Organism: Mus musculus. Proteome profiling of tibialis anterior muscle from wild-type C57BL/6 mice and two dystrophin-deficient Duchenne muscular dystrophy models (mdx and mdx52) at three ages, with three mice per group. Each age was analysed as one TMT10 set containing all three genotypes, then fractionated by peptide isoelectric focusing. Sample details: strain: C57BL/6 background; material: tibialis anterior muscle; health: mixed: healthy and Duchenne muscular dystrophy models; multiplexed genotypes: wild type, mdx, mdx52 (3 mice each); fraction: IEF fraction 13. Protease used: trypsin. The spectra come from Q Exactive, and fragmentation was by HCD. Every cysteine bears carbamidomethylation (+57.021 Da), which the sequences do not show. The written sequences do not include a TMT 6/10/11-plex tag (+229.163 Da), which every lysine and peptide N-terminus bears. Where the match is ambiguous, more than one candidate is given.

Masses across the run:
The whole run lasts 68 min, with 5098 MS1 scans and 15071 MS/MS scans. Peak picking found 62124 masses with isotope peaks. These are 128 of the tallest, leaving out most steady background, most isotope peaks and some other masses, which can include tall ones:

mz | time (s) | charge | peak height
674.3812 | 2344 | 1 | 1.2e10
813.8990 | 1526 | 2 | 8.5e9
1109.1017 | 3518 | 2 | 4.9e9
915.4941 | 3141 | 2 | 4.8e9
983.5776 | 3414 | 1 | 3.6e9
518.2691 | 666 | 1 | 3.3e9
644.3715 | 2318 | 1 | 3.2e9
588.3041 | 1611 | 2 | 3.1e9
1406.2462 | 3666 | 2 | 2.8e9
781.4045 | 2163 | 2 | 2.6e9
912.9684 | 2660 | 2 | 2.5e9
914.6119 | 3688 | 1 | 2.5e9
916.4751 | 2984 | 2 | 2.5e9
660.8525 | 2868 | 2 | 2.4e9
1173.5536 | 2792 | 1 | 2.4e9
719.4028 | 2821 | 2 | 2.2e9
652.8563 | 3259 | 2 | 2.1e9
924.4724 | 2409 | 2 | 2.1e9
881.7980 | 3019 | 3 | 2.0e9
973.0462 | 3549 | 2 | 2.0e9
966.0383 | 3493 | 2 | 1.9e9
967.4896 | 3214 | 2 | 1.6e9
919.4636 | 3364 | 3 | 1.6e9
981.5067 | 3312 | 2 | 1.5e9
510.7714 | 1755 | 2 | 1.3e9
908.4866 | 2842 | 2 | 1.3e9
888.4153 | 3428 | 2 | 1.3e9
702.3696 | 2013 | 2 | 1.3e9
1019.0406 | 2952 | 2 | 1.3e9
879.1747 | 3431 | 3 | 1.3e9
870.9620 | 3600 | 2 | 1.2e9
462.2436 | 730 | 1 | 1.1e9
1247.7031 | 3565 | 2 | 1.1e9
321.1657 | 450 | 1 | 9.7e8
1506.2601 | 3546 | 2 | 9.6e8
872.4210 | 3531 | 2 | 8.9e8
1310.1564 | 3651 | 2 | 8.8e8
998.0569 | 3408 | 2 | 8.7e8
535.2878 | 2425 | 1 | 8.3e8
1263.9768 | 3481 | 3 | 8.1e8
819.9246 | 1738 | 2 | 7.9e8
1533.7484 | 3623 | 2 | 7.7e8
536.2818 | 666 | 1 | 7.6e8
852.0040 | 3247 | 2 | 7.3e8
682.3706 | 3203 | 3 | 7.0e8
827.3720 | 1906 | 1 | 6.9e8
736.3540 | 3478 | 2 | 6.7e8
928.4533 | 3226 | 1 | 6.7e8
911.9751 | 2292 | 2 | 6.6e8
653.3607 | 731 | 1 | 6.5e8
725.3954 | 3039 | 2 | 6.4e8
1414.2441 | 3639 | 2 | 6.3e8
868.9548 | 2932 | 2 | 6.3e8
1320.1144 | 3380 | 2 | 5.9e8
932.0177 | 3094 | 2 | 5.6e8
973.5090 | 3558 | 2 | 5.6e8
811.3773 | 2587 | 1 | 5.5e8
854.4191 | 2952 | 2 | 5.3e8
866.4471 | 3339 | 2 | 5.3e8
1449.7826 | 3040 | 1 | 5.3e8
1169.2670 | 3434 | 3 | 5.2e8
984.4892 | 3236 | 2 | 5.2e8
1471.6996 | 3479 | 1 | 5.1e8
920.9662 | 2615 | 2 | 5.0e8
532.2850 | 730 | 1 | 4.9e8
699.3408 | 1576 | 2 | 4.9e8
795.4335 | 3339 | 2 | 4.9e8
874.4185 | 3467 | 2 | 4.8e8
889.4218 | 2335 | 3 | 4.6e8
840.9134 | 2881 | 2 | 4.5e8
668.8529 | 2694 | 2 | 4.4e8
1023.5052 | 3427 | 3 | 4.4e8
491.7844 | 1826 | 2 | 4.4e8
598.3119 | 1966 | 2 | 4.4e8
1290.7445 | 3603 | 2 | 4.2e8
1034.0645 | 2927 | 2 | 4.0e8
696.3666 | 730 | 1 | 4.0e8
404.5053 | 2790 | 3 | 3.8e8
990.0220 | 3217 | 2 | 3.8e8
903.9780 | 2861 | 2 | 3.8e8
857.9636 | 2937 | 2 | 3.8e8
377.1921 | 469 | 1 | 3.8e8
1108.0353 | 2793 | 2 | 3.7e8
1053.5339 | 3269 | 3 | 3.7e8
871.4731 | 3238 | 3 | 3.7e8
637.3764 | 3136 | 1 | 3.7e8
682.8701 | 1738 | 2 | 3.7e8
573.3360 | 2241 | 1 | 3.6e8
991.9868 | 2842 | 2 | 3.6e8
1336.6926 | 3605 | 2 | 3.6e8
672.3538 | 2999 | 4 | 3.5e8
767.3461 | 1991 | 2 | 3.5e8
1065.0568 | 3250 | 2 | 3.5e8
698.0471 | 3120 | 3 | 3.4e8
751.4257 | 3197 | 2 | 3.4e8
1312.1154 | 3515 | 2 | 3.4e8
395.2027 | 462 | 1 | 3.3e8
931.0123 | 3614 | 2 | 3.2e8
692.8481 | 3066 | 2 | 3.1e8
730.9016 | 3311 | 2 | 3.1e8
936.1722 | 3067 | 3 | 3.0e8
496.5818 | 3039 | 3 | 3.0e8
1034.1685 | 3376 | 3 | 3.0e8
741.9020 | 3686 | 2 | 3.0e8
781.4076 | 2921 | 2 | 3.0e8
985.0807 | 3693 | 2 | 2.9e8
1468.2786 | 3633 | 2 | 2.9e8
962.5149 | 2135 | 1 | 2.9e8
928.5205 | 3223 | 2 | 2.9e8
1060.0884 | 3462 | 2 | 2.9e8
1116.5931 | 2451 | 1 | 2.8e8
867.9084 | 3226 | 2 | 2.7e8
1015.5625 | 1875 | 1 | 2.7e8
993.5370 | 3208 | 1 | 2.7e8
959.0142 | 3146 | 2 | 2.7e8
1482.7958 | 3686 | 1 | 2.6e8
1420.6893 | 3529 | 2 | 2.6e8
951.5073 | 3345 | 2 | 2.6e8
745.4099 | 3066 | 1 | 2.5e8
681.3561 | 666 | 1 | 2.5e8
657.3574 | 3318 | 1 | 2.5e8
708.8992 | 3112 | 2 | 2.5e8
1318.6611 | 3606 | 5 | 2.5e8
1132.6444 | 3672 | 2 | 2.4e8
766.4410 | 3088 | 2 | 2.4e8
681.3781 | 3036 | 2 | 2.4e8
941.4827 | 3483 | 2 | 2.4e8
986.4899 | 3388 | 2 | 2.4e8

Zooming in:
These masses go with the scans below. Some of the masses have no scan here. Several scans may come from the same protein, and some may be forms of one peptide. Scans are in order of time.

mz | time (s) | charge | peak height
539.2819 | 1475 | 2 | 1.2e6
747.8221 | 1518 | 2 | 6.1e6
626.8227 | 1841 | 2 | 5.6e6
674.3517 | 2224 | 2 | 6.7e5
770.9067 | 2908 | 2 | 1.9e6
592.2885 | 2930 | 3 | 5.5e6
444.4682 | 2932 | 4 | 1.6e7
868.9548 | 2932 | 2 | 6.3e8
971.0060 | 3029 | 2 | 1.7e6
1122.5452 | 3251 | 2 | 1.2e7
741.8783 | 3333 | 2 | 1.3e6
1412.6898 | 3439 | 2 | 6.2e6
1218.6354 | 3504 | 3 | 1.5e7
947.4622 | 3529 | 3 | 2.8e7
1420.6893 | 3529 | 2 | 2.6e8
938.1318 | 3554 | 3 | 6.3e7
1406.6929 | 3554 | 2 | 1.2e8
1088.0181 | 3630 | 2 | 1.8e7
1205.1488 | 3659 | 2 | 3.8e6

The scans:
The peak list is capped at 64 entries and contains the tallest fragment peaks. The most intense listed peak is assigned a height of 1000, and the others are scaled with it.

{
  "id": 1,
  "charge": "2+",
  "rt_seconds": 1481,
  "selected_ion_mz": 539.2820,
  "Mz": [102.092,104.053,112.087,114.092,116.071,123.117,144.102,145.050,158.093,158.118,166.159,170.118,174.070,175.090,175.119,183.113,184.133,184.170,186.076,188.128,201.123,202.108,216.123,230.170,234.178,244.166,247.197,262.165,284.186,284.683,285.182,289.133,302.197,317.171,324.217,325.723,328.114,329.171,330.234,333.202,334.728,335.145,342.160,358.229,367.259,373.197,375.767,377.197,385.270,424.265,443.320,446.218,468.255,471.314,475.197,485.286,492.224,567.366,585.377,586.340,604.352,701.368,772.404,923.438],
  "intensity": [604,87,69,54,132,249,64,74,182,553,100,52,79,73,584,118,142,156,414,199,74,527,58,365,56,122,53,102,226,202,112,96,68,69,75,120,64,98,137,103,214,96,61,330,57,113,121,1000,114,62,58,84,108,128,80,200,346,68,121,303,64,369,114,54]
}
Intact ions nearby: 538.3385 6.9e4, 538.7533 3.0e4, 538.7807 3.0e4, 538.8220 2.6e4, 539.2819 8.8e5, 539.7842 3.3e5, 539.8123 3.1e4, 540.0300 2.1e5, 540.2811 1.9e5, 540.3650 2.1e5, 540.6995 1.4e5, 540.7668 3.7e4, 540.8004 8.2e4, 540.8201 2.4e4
Peak identities: 175.12: y1 +R; 377.20: y3 +AM; 492.22: y4 +D; 358.23: b1 +Q; 471.31: b2 +I; 586.34: b3 +D; 701.37: b4 +D; 772.40: b5 +A; 158.09: y1-NH3; 289.13: y2-NH3; 475.20: y4-NH3; 330.23: a1; 443.32: a2; 104.05: imm M; 112.09: imm R-NH3; 230.17: tag ion
Best match: QIDDAMR [99%]

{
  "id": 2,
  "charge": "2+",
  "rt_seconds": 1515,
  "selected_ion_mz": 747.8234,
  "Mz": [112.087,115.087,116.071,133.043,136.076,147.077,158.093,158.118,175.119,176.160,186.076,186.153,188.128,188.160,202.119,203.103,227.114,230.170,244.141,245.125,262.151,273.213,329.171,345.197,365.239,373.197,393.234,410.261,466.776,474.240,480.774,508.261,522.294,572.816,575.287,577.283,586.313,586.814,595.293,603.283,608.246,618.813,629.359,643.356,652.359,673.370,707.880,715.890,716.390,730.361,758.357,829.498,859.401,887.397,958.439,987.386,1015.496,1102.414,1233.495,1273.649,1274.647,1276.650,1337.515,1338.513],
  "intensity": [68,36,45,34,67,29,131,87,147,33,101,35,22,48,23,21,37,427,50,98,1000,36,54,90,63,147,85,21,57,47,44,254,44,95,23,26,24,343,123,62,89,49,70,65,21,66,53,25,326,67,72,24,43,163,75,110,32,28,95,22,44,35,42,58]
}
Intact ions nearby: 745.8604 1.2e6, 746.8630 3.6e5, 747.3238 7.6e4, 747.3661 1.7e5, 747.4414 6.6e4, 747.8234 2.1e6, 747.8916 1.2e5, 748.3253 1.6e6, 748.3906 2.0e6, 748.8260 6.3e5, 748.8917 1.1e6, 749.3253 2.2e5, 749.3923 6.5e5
Peak identities: 175.12: y1 +R; 262.15: y2 +S; 608.25: y5 +ACD; 987.39: y8 +SYE; 1102.41: y9 +D; 393.23: b1 +Y; 508.26: b2 +D; 595.29: b3 +S; 758.36: b4 +Y; 887.40: b5 +E; 958.44: b6 +A; 1233.50: b8 +CD; 158.09: y1-NH3; 244.14: y2-H2O; 245.13: y2-NH3; 577.28: b3-H2O; 365.24: a1; 730.36: a4; 859.40: a5; 112.09: imm R-NH3; 133.04: imm C(cam); 136.08: imm Y; 230.17: tag ion
Best match: YDSYEACDSR [99%]

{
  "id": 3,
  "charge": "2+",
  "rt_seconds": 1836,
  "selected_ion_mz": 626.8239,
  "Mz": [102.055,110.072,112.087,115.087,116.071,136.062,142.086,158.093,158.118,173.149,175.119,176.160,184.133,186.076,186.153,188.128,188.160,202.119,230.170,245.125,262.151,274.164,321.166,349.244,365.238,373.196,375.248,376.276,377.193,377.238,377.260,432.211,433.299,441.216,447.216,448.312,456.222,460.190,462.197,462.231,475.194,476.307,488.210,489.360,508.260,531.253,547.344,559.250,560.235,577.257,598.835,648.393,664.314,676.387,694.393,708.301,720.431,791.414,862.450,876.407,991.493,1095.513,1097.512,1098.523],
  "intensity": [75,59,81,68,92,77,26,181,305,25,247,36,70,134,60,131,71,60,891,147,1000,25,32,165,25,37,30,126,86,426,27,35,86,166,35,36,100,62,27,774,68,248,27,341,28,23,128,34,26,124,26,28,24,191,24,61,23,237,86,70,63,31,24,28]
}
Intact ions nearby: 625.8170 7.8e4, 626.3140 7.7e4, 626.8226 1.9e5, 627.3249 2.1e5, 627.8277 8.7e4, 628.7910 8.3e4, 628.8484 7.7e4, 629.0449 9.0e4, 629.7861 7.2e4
Peak identities: 175.12: y1 +R; 262.15: y2 +S; 462.23: y4 +AE; 577.26: y5 +N(+0.98); 876.41: y8 +VAE; 377.24: b1 +F; 476.31: b2 +V; 547.34: b3 +A; 676.39: b4 +E; 791.41: b5 +N(+0.98); 862.45: b6 +A; 991.49: b7 +E; 158.09: y1-NH3; 245.13: y2-NH3; 559.25: y5-H2O; 560.24: y5-NH3; 349.24: a1; 448.31: a2; 648.39: a4; 102.06: imm E; 112.09: imm R-NH3; 230.17: tag ion
Best match: FVAEN(+0.98)AESR [99%]

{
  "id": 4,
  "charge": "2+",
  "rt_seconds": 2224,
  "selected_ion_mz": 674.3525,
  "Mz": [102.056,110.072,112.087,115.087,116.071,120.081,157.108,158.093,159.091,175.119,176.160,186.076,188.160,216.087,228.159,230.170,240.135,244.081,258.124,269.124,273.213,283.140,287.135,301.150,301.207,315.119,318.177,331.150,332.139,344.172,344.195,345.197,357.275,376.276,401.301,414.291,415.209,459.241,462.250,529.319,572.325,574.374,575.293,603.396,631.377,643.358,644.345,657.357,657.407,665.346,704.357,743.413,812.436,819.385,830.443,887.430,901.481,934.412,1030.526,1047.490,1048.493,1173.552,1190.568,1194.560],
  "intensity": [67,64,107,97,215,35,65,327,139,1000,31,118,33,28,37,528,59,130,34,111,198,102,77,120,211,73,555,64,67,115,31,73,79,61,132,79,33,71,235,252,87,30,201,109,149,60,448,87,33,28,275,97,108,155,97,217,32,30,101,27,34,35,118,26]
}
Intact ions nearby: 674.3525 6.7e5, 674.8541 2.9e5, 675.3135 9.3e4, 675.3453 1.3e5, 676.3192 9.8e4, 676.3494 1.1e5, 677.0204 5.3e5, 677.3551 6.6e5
Peak identities: 175.12: y1 +R; 318.18: y2 +E(+14.02); 704.36: y6; 819.39: y7 +D; 934.41: y8 +D; 1047.49: y9 +L; 301.21: b1 +A; 414.29: b2 +L; 529.32: b3 +D; 644.35: b4 +D; 743.41: b5 +V; 830.44: b6 +S; 901.48: b7 +A; 1030.53: b8 +E; 157.11: y1-H2O; 158.09: y1-NH3; 301.15: y2-NH3; 344.17: y6-NH3 2+; 812.44: b6-H2O; 273.21: a1; 665.35: p-H2O 2+; 102.06: imm E; 112.09: imm R-NH3; 230.17: tag ion; 1048.49: y9 M+1
Best match: ALDDVSAEE(+14.02)R [90%]

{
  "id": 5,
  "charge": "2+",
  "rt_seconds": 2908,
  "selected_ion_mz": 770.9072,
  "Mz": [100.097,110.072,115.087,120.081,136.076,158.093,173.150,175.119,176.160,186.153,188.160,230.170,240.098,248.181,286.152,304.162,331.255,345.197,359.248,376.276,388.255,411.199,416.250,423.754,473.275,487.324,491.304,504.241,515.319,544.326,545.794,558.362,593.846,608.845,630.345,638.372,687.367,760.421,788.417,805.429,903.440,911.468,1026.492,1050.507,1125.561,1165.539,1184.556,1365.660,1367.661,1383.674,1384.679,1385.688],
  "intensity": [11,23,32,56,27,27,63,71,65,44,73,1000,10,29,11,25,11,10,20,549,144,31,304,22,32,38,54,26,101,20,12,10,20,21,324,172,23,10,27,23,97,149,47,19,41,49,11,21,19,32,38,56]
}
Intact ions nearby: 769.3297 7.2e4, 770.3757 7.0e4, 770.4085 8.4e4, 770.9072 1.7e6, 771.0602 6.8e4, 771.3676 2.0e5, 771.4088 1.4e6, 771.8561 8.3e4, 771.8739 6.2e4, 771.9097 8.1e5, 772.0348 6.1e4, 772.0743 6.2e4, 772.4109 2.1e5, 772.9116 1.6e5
Peak identities: 376.28: y1 +K; 491.30: y2 +D; 638.37: y3 +F; 911.47: y6 +GTD; 1026.49: y7 +D; 1125.56: y8 +V; 416.25: b1 +W; 515.32: b2 +V; 630.35: b3 +D; 687.37: b4 +G; 788.42: b5 +T; 903.44: b6 +D; 1050.51: b7 +F; 1165.54: b8 +D; 359.25: y1-NH3; 388.26: a1; 487.32: a2; 760.42: a5; 120.08: imm F; 230.17: tag ion
Best match: WVDGTDFDK [99%]

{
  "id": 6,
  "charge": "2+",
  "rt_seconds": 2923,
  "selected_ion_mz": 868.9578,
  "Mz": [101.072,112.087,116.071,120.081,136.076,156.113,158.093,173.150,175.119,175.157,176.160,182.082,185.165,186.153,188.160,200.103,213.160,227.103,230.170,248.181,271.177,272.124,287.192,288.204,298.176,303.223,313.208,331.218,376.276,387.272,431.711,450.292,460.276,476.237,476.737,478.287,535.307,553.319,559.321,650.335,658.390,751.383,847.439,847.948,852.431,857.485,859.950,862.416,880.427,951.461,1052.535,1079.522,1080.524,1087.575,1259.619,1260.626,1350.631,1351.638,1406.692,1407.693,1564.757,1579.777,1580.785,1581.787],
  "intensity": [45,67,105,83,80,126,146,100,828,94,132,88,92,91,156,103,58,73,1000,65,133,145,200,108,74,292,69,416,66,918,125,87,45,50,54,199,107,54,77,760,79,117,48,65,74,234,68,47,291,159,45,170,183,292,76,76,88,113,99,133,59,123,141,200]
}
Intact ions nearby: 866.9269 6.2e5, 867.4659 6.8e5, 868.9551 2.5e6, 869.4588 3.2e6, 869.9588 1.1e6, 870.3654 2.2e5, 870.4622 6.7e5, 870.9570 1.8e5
Peak identities: 175.12: y1 +R; 288.20: y2 +L; 387.27: y3 +V; 559.32: y5 +GD; 658.39: y6 +V; 857.49: y8 +AQ; 1087.58: y10 +TE; 1259.62: y12 +GD; 1406.69: y13 +F; 331.22: b1 +T; 478.29: b2 +F; 535.31: b3 +G; 650.34: b4 +D; 751.38: b5 +T; 880.43: b6 +E; 951.46: b7 +A; 1079.52: b8 +Q; 1350.63: b11 +VGD; 158.09: y1-NH3; 271.18: y2-NH3; 460.28: b2-H2O; 862.42: b6-H2O; 303.22: a1; 450.29: a2; 852.43: a6; 859.95: p-H2O 2+; 185.17: int. VL-CO; 200.10: int. AQ; 213.16: int. VL; 272.12: int. VGD; 101.07: imm Q; 112.09: imm R-NH3; 120.08: imm F; 230.17: tag ion; 1080.52: b8 M+1; 1260.63: y12 M+1; 1351.64: b11 M+1; 1407.69: y13 M+1
Best match: TFGDTEAQVGDVLR [99%]

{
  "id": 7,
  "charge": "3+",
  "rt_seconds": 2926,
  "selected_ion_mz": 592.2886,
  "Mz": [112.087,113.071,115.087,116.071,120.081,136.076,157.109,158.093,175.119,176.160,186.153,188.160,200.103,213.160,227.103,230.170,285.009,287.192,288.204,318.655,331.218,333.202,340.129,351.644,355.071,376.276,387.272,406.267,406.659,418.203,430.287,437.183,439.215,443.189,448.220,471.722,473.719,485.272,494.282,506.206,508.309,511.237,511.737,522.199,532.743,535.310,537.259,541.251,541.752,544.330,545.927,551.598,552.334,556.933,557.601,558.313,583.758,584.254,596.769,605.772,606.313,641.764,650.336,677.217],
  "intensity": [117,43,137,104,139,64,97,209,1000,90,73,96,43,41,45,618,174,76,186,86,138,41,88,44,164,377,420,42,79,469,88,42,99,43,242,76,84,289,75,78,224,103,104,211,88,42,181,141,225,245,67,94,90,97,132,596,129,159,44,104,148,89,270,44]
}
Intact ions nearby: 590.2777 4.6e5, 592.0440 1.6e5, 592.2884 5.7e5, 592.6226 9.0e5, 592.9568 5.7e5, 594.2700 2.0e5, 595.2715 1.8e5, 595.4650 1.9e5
Relative to scan 6, this peptide measures about 37.94 Da heavier. Recurring here: that scan's b1, b3, b4, y1, y2 and y3.
Peak identities: 175.12: y1 +R; 288.20: y2 +L; 387.27: y3 +V; 448.22: y8 2+; 331.22: b1 +T; 535.31: b3 +FG; 650.34: b4 +D; 157.11: y1-H2O; 158.09: y1-NH3; 439.22: y8-H2O 2+; 112.09: imm R-NH3; 120.08: imm F; 230.17: tag ion
Best match: TFGDTEAQVGDVLR with a calcium ion in place of two protons (+37.947 Da); the site is not settled [90%]

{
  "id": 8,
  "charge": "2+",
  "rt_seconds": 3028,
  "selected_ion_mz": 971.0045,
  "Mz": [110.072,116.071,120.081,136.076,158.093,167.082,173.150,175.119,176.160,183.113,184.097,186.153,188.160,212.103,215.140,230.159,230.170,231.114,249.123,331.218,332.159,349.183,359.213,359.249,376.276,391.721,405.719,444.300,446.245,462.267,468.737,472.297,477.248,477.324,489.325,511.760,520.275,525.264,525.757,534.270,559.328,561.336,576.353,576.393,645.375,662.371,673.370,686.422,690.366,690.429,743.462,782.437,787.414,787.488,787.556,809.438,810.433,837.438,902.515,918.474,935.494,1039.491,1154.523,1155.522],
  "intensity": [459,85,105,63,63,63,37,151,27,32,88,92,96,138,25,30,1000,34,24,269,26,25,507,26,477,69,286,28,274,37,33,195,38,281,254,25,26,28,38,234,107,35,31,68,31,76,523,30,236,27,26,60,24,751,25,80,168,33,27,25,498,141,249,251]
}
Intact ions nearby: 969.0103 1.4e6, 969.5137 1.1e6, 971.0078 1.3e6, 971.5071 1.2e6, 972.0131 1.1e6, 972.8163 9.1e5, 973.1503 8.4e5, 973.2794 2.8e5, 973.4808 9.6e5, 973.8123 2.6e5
Peak identities: 376.28: y1 +K; 477.32: y2 +T; 576.39: y3 +V; 690.43: y4 +N; 787.49: y5 +P; 902.52: y6 +D; 359.21: b1 +E; 472.30: b2 +L; 690.37: b3 +W(+31.99); 837.44: b4 +F; 1039.49: b6 +SD; 1154.52: b7 +D; 359.25: y1-NH3; 331.22: a1; 444.30: a2; 662.37: a3; 809.44: a4; 120.08: imm F; 230.17: tag ion; 1155.52: b7 M+1
Best match: ELW(+31.99)FSDDPNVTK [90%]

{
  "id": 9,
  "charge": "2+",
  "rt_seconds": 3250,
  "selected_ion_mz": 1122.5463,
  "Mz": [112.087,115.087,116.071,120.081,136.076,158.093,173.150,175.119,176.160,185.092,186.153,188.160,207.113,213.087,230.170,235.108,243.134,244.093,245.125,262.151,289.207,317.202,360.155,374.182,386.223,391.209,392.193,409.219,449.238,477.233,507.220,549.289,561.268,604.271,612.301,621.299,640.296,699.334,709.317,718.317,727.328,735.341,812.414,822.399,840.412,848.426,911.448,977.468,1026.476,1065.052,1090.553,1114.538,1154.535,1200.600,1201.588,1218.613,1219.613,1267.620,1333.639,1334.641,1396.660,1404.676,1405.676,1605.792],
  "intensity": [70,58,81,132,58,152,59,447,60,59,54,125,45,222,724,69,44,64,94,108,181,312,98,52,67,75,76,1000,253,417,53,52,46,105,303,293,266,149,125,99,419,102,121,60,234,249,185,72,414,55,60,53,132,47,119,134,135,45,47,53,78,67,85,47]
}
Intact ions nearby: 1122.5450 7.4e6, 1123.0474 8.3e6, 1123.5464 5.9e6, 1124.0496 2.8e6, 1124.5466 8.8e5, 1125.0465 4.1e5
Peak identities: 175.12: y1 +R; 262.15: y2 +S; 409.22: y3 +F; 621.30: y5 +PD; 735.34: y6 +N; 848.43: y7 +L; 977.47: y8 +E; 1090.55: y9 +L; 1218.61: y10 +Q; 1333.64: y11 +D; 1404.68: y12 +A; 317.20: b1 +S; 477.23: b2 +C; 640.30: b3 +Y; 727.33: b4 +S; 840.41: b5 +L; 911.45: b6 +A; 1026.48: b7 +D; 1154.54: b8 +Q; 1267.62: b9 +L; 1396.66: b10 +E; 158.09: y1-NH3; 245.13: y2-NH3; 391.21: y3-H2O; 392.19: y3-NH3; 507.22: y4-NH3; 604.27: y5-NH3; 718.32: y6-NH3; 1200.60: y10-H2O; 1201.59: y10-NH3; 709.32: b4-H2O; 822.40: b5-H2O; 1605.79: b12-H2O; 289.21: a1; 449.24: a2; 612.30: a3; 699.33: a4; 812.41: a5; 185.09: int. PD-CO; 207.11: int. FS-CO; 213.09: int. PD; 235.11: int. FS; 243.13: int. LE; 244.09: int. DQ; 360.16: int. PDF; 112.09: imm R-NH3; 120.08: imm F; 136.08: imm Y; 230.17: tag ion; 1219.61: y10 M+1; 1334.64: y11 M+1; 1405.68: y12 M+1
Best match: SCYSLADQLELNPDFSR [99%]

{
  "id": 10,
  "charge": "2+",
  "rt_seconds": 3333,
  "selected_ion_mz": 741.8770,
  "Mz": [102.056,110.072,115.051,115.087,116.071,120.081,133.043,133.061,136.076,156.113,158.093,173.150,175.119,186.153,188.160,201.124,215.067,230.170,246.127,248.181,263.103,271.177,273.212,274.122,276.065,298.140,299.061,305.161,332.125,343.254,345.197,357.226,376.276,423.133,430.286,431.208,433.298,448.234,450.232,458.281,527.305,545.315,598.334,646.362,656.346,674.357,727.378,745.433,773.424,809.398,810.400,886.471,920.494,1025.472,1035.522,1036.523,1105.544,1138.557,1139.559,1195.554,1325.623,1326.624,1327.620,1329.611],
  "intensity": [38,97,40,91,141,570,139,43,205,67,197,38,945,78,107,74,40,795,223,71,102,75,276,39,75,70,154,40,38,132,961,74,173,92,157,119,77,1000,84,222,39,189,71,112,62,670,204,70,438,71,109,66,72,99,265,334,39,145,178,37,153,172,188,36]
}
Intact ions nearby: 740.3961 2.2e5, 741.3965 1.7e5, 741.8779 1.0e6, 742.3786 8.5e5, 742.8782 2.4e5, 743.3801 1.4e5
Peak identities: 175.12: y1 +R; 448.23: y3 +CI; 809.40: y6 +VFD; 1025.47: y8 +SE; 1138.56: y9 +L; 345.20: b1 +N(+0.98); 458.28: b2 +L; 545.32: b3 +S; 674.36: b4 +E; 773.42: b5 +V; 920.49: b6 +F; 1035.52: b7 +D; 1195.55: b8 +C; 158.09: y1-NH3; 271.18: y2-NH3; 431.21: y3-NH3; 527.31: b3-H2O; 656.35: b4-H2O; 430.29: a2; 646.36: a4; 745.43: a5; 201.12: int. LS; 246.13: int. CI-CO; 263.10: int. FD; 274.12: int. CI; 276.07: int. DC; 423.13: int. FDC; 102.06: imm E; 120.08: imm F; 133.04: imm C(cam); 230.17: tag ion; 1036.52: b7 M+1; 1139.56: y9 M+1
Best match: N(+0.98)LSEVFDCIR [99%]

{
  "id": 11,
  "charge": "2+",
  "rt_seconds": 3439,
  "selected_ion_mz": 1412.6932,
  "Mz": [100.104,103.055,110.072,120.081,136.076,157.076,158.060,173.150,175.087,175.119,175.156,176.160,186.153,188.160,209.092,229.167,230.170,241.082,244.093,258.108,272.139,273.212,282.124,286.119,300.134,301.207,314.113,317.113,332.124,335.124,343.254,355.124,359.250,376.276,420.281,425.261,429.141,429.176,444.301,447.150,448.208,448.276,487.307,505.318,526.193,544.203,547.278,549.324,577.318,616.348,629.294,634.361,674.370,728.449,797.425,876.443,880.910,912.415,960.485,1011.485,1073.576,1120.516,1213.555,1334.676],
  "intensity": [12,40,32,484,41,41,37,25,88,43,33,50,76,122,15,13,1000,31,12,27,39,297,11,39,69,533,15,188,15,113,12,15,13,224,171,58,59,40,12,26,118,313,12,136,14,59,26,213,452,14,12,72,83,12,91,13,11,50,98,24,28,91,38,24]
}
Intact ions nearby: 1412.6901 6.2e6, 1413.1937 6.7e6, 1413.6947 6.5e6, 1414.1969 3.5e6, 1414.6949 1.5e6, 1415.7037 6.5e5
Peak identities: 376.28: y1 +K; 505.32: y2 +E; 634.36: y3 +E; 797.43: y4 +Y; 960.49: y5 +Y; 1073.58: y6 +L; 1334.68: y8 +NF; 301.21: b1 +A; 448.28: b2 +F; 577.32: b3 +E; 674.37: b4 +P; 876.44: b5 +W(+15.99); 1120.52: b7 +ED; 359.25: y1-NH3; 487.31: y2-H2O; 616.35: y3-H2O; 273.21: a1; 420.28: a2; 549.32: a3; 244.09: int. EN; 258.11: int. QE; 272.14: int. PW(+15.99)-CO; 300.13: int. PW(+15.99); 314.11: int. W(+15.99)E-H2O; 332.12: int. W(+15.99)E; 429.14: int. W(+15.99)ED-H2O; 429.18: int. EPW(+15.99); 447.15: int. W(+15.99)ED; 544.20: int. PW(+15.99)ED; 120.08: imm F; 136.08: imm Y; 230.17: tag ion
Best match: AFEPW(+15.99)EDIQENFLYYEEK [75%]

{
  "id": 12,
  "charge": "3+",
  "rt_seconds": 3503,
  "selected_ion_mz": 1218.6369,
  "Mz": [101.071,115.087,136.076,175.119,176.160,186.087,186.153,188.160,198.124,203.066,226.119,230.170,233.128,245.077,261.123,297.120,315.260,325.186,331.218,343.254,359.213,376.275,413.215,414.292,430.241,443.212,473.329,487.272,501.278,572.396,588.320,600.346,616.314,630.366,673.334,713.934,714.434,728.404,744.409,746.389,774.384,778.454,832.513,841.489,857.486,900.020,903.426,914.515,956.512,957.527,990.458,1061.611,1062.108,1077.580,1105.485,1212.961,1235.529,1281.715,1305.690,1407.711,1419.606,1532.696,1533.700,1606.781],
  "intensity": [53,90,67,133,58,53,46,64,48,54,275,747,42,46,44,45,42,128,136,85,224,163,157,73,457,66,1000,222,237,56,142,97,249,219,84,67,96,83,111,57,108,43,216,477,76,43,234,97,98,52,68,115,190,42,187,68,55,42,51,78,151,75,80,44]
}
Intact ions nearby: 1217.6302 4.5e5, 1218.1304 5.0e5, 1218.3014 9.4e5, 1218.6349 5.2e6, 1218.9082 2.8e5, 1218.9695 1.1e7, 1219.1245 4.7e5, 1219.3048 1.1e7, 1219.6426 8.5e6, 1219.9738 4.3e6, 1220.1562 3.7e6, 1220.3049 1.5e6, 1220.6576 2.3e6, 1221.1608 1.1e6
Peak identities: 175.12: y1 +R; 430.24: y4 +PGT; 501.28: y5 +A; 600.35: y6 +V; 728.40: y7 +Q; 841.49: y8 +L; 956.51: y9 +D; 713.93: y11 2+ +LK; 778.45: y12 2+ +E; 1061.61: y17 2+; 359.21: b1 +E; 487.27: b2 +Q; 616.31: b3 +E; 673.33: b4 +G; 774.38: b5 +T; 903.43: b6 +E; 990.46: b7 +S; 1105.49: b8 +D; 1419.61: b11 +EGQ; 1532.70: b12 +L; 413.22: y4-NH3; 331.22: a1; 588.32: a3; 746.39: a5; 1212.96: p-NH3 3+; 186.09: int. GQ; 198.12: int. PQ-CO; 203.07: int. SD; 226.12: int. PQ; 245.08: int. DE; 325.19: int. PQV; 714.43: int. KDLQ; 101.07: imm Q; 230.17: tag ion; 1062.11: y17 2+ M+1; 1533.70: b12 M+1
Best match: EQEGTESDEGQLPQVLEELKDLQVAPGTR [99%]

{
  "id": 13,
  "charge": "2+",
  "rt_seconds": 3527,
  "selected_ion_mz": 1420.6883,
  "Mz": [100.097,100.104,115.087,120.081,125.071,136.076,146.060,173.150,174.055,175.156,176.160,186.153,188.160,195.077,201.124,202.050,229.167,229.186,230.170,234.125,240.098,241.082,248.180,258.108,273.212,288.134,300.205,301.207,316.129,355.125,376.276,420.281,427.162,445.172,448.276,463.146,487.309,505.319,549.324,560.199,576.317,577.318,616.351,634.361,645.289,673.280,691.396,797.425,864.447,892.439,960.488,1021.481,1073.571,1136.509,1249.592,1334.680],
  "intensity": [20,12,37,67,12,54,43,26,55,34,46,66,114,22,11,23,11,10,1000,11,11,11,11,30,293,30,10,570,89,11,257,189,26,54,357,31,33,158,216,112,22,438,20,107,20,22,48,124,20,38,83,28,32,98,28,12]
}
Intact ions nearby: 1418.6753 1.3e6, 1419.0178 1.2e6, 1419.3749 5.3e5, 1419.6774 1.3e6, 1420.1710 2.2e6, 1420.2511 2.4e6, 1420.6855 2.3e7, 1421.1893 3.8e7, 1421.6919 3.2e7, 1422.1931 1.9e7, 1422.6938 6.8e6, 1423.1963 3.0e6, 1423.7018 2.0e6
Peak identities: 376.28: y1 +K; 505.32: y2 +E; 634.36: y3 +E; 797.43: y4 +Y; 960.49: y5 +Y; 1073.57: y6 +L; 1334.68: y8 +NF; 301.21: b1 +A; 448.28: b2 +F; 577.32: b3 +E; 892.44: b5 +PW(+31.99); 1021.48: b6 +E; 1136.51: b7 +D; 1249.59: b8 +I; 487.31: y2-H2O; 616.35: y3-H2O; 273.21: a1; 420.28: a2; 549.32: a3; 864.45: a5; 240.10: int. QE-H2O; 258.11: int. QE; 288.13: int. PW(+31.99)-CO; 316.13: int. PW(+31.99); 427.16: int. EPW(+31.99)-H2O; 445.17: int. EPW(+31.99); 463.15: int. W(+31.99)ED; 560.20: int. PW(+31.99)ED; 673.28: int. PW(+31.99)EDI; 120.08: imm F; 136.08: imm Y; 230.17: tag ion
Best match: AFEPW(+31.99)EDIQENFLYYEEK [90%]

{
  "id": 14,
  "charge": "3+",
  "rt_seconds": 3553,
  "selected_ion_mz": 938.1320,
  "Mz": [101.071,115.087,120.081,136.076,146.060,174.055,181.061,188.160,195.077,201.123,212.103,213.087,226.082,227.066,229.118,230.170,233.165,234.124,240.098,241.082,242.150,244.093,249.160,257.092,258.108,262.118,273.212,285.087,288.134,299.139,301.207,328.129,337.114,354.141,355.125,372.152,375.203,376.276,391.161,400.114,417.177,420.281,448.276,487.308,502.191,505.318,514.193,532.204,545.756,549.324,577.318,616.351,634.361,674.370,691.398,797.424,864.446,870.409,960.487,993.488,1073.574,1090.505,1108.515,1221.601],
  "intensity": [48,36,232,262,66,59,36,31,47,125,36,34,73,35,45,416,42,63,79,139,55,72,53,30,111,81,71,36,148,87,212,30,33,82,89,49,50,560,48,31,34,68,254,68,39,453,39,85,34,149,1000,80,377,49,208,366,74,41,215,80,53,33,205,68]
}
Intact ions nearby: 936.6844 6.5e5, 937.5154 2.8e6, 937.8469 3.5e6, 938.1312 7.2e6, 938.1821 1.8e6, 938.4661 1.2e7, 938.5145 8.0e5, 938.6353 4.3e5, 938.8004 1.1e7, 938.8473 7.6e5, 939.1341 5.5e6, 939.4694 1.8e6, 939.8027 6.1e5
Relative to scan 13, this peptide measures about 27.99 Da lighter. Recurring here: that scan's b2, b3, y1, y2, y3, y4, y5 and y6. Moved by the same mass: that scan's b5 to 864.45, b6 to 993.49, b7 to 1108.52, b8 to 1221.60.
Peak identities: 376.28: y1 +K; 505.32: y2 +E; 634.36: y3 +E; 797.42: y4 +Y; 960.49: y5 +Y; 1073.57: y6 +L; 301.21: b1 +A; 448.28: b2 +F; 577.32: b3 +E; 674.37: b4 +P; 864.45: b5 +W(+3.99); 993.49: b6 +E; 1108.52: b7 +D; 1221.60: b8 +I; 487.31: y2-H2O; 616.35: y3-H2O; 1090.51: b7-H2O; 273.21: a1; 420.28: a2; 549.32: a3; 201.12: int. DI-CO; 226.08: int. EN-H2O; 229.12: int. DI; 234.12: int. NF-CO; 240.10: int. QE-H2O; 242.15: int. IQ; 244.09: int. EN; 258.11: int. QE; 262.12: int. NF; 288.13: int. PW(+3.99); 354.14: int. QEN-H2O; 372.15: int. QEN; 375.20: int. NFL; 391.16: int. ENF; 417.18: int. EPW(+3.99); 532.20: int. PW(+3.99)ED; 101.07: imm Q; 120.08: imm F; 136.08: imm Y; 230.17: tag ion
Best match: AFEPW(+3.99)EDIQENFLYYEEK [90%]

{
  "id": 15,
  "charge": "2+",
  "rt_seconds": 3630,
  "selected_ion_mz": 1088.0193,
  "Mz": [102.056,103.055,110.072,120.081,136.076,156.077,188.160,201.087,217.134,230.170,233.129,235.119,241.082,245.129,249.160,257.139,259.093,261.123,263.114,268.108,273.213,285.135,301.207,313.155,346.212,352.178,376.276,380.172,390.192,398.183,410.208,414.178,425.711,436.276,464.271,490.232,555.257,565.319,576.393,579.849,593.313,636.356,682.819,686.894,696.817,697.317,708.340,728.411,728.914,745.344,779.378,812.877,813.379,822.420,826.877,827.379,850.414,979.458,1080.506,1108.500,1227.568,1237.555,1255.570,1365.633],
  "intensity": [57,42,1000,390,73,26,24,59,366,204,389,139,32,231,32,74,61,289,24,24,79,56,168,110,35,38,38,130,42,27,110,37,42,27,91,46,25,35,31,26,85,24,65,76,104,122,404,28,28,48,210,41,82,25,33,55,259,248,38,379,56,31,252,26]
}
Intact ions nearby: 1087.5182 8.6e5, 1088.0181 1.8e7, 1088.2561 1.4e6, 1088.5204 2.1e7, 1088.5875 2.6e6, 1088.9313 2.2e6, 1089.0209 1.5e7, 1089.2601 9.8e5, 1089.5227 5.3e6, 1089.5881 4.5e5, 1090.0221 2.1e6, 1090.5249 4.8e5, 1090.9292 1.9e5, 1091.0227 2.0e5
Peak identities: 313.16: y2 +FF; 410.21: y3 +P; 301.21: b1 +A; 464.27: b2 +Y; 593.31: b3 +E; 708.34: b4 +D; 779.38: b5 +A; 850.41: b6 +A; 979.46: b7 +E; 1108.50: b8 +E; 1255.57: b9 +F; 696.82: b10 2+ +H; 745.34: b11 2+ +P; 826.88: b12 2+ +Y; 1237.56: b9-H2O; 273.21: a1; 436.28: a2; 565.32: a3; 822.42: a6; 1080.51: a8; 1227.57: a9; 201.09: int. AE; 217.13: int. PF-CO; 233.13: int. PY-CO; 235.12: int. HP; 241.08: int. EE-H2O; 245.13: int. PF; 257.14: int. FH-CO; 259.09: int. EE; 261.12: int. PY; 285.14: int. FH; 398.18: int. HPY; 414.18: int. EFH; 102.06: imm E; 110.07: imm H; 120.08: imm F; 136.08: imm Y; 230.17: tag ion; 697.32: b10 2+ M+1; 827.38: b12 2+ M+1
Best match: AYEDAAEEFHPYIPFF [99%]

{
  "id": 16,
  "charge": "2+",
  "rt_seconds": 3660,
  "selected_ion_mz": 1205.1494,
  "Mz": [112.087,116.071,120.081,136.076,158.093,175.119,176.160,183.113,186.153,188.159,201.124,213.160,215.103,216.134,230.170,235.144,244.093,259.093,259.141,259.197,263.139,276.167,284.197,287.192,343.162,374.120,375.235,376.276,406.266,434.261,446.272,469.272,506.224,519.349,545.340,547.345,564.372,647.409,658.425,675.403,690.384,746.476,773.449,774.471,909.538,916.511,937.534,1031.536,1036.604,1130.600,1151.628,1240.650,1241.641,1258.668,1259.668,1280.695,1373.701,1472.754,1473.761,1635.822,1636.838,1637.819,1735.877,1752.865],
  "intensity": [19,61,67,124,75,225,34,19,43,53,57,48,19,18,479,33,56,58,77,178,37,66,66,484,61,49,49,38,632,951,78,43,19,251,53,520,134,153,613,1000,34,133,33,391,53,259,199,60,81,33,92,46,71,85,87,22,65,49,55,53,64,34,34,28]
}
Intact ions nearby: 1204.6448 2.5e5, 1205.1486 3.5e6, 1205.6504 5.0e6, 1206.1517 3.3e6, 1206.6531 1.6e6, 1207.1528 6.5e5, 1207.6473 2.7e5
Peak identities: 175.12: y1 +R; 276.17: y2 +T; 375.24: y3 +V; 446.27: y4 +A; 545.34: y5 +V; 658.43: y6 +I; 773.45: y7 +D; 916.51: y8 +E(+14.02); 1031.54: y9 +D; 1130.60: y10 +V; 1258.67: y11 +Q; 1373.70: y12 +D; 1472.75: y13 +V; 1635.82: y14 +Y; 287.19: b1 +G; 434.26: b2 +F; 547.35: b3 +I; 675.40: b4 +Q; 774.47: b5 +V; 937.53: b6 +Y; 1036.60: b7 +V; 1151.63: b8 +D; 1636.84: b12; 158.09: y1-NH3; 259.14: y2-NH3; 1240.65: y11-H2O; 1241.64: y11-NH3; 259.20: a1; 406.27: a2; 519.35: a3; 647.41: a4; 746.48: a5; 909.54: a6; 183.11: int. VT-H2O; 201.12: int. VT; 213.16: int. IV; 215.10: int. VD; 235.14: int. VY-CO; 244.09: int. DQ; 259.09: int. DE(+14.02); 263.14: int. VY; 284.20: int. IVA; 343.16: int. VDQ; 374.12: int. DE(+14.02)D; 506.22: int. YVDQ; 112.09: imm R-NH3; 120.08: imm F; 136.08: imm Y; 230.17: tag ion; 1259.67: y11 M+1; 1473.76: y13 M+1
Best match: GFIQVYVDQVDE(+14.02)DIVAVTR [90%]

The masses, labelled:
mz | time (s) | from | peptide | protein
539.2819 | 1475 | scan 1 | QIDDAMR | Ampd1
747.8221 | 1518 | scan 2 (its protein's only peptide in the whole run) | YDSYEACDSR | Akap8l (rests on one peptide)
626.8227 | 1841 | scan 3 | FVAEN(+0.98)AESR | Obscn
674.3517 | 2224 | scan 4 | ALDDVSAEE(+14.02)R | Obscn
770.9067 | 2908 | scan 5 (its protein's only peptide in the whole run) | WVDGTDFDK | Mgl2 (rests on one peptide)
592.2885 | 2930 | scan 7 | TFGDTEAQVGDVLR, carrying a calcium ion in place of two protons (+37.947 Da) at an undetermined site | Obscn
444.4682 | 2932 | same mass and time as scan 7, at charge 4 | TFGDTEAQVGDVLR with a calcium ion in place of two protons (+37.947 Da) (unlocalised) | Obscn
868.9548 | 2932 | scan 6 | TFGDTEAQVGDVLR | Obscn
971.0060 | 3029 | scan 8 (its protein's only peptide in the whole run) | ELW(+31.99)FSDDPNVTK | Aifm1 (rests on one peptide)
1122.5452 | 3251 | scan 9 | SCYSLADQLELNPDFSR | Agl
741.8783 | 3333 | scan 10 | N(+0.98)LSEVFDCIR | Klhl41
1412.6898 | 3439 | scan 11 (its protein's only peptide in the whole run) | AFEPW(+15.99)EDIQENFLYYEEK (uncertain) | Apobec2, if the peptide is right (rests on one peptide)
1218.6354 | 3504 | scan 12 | EQEGTESDEGQLPQVLEELKDLQVAPGTR | Obscn
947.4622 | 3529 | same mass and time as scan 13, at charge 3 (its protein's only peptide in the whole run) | AFEPW(+31.99)EDIQENFLYYEEK | Apobec2 (rests on one peptide)
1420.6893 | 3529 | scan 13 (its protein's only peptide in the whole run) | AFEPW(+31.99)EDIQENFLYYEEK | Apobec2 (rests on one peptide)
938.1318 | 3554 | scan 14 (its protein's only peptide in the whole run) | AFEPW(+3.99)EDIQENFLYYEEK | Apobec2 (rests on one peptide)
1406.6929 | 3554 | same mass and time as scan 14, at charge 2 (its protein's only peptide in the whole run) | AFEPW(+3.99)EDIQENFLYYEEK | Apobec2 (rests on one peptide)
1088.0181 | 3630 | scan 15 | AYEDAAEEFHPYIPFF | Casq1
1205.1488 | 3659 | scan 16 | GFIQVYVDQVDE(+14.02)DIVAVTR | Agl

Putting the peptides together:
- Scans 3, 4, 6, 7 and 12: 4 peptides of Obscurin (Obscn, A2AAJ9). These scans cover residues 2704-2712, 3084-3093, 5852-5865 and 6197-6225 of its 8886 residues.
- Scans 9 and 16: 2 peptides of Glycogen debranching enzyme (Agl, F8VPN4). These scans cover residues 171-187 and 716-734 of its 1532 residues.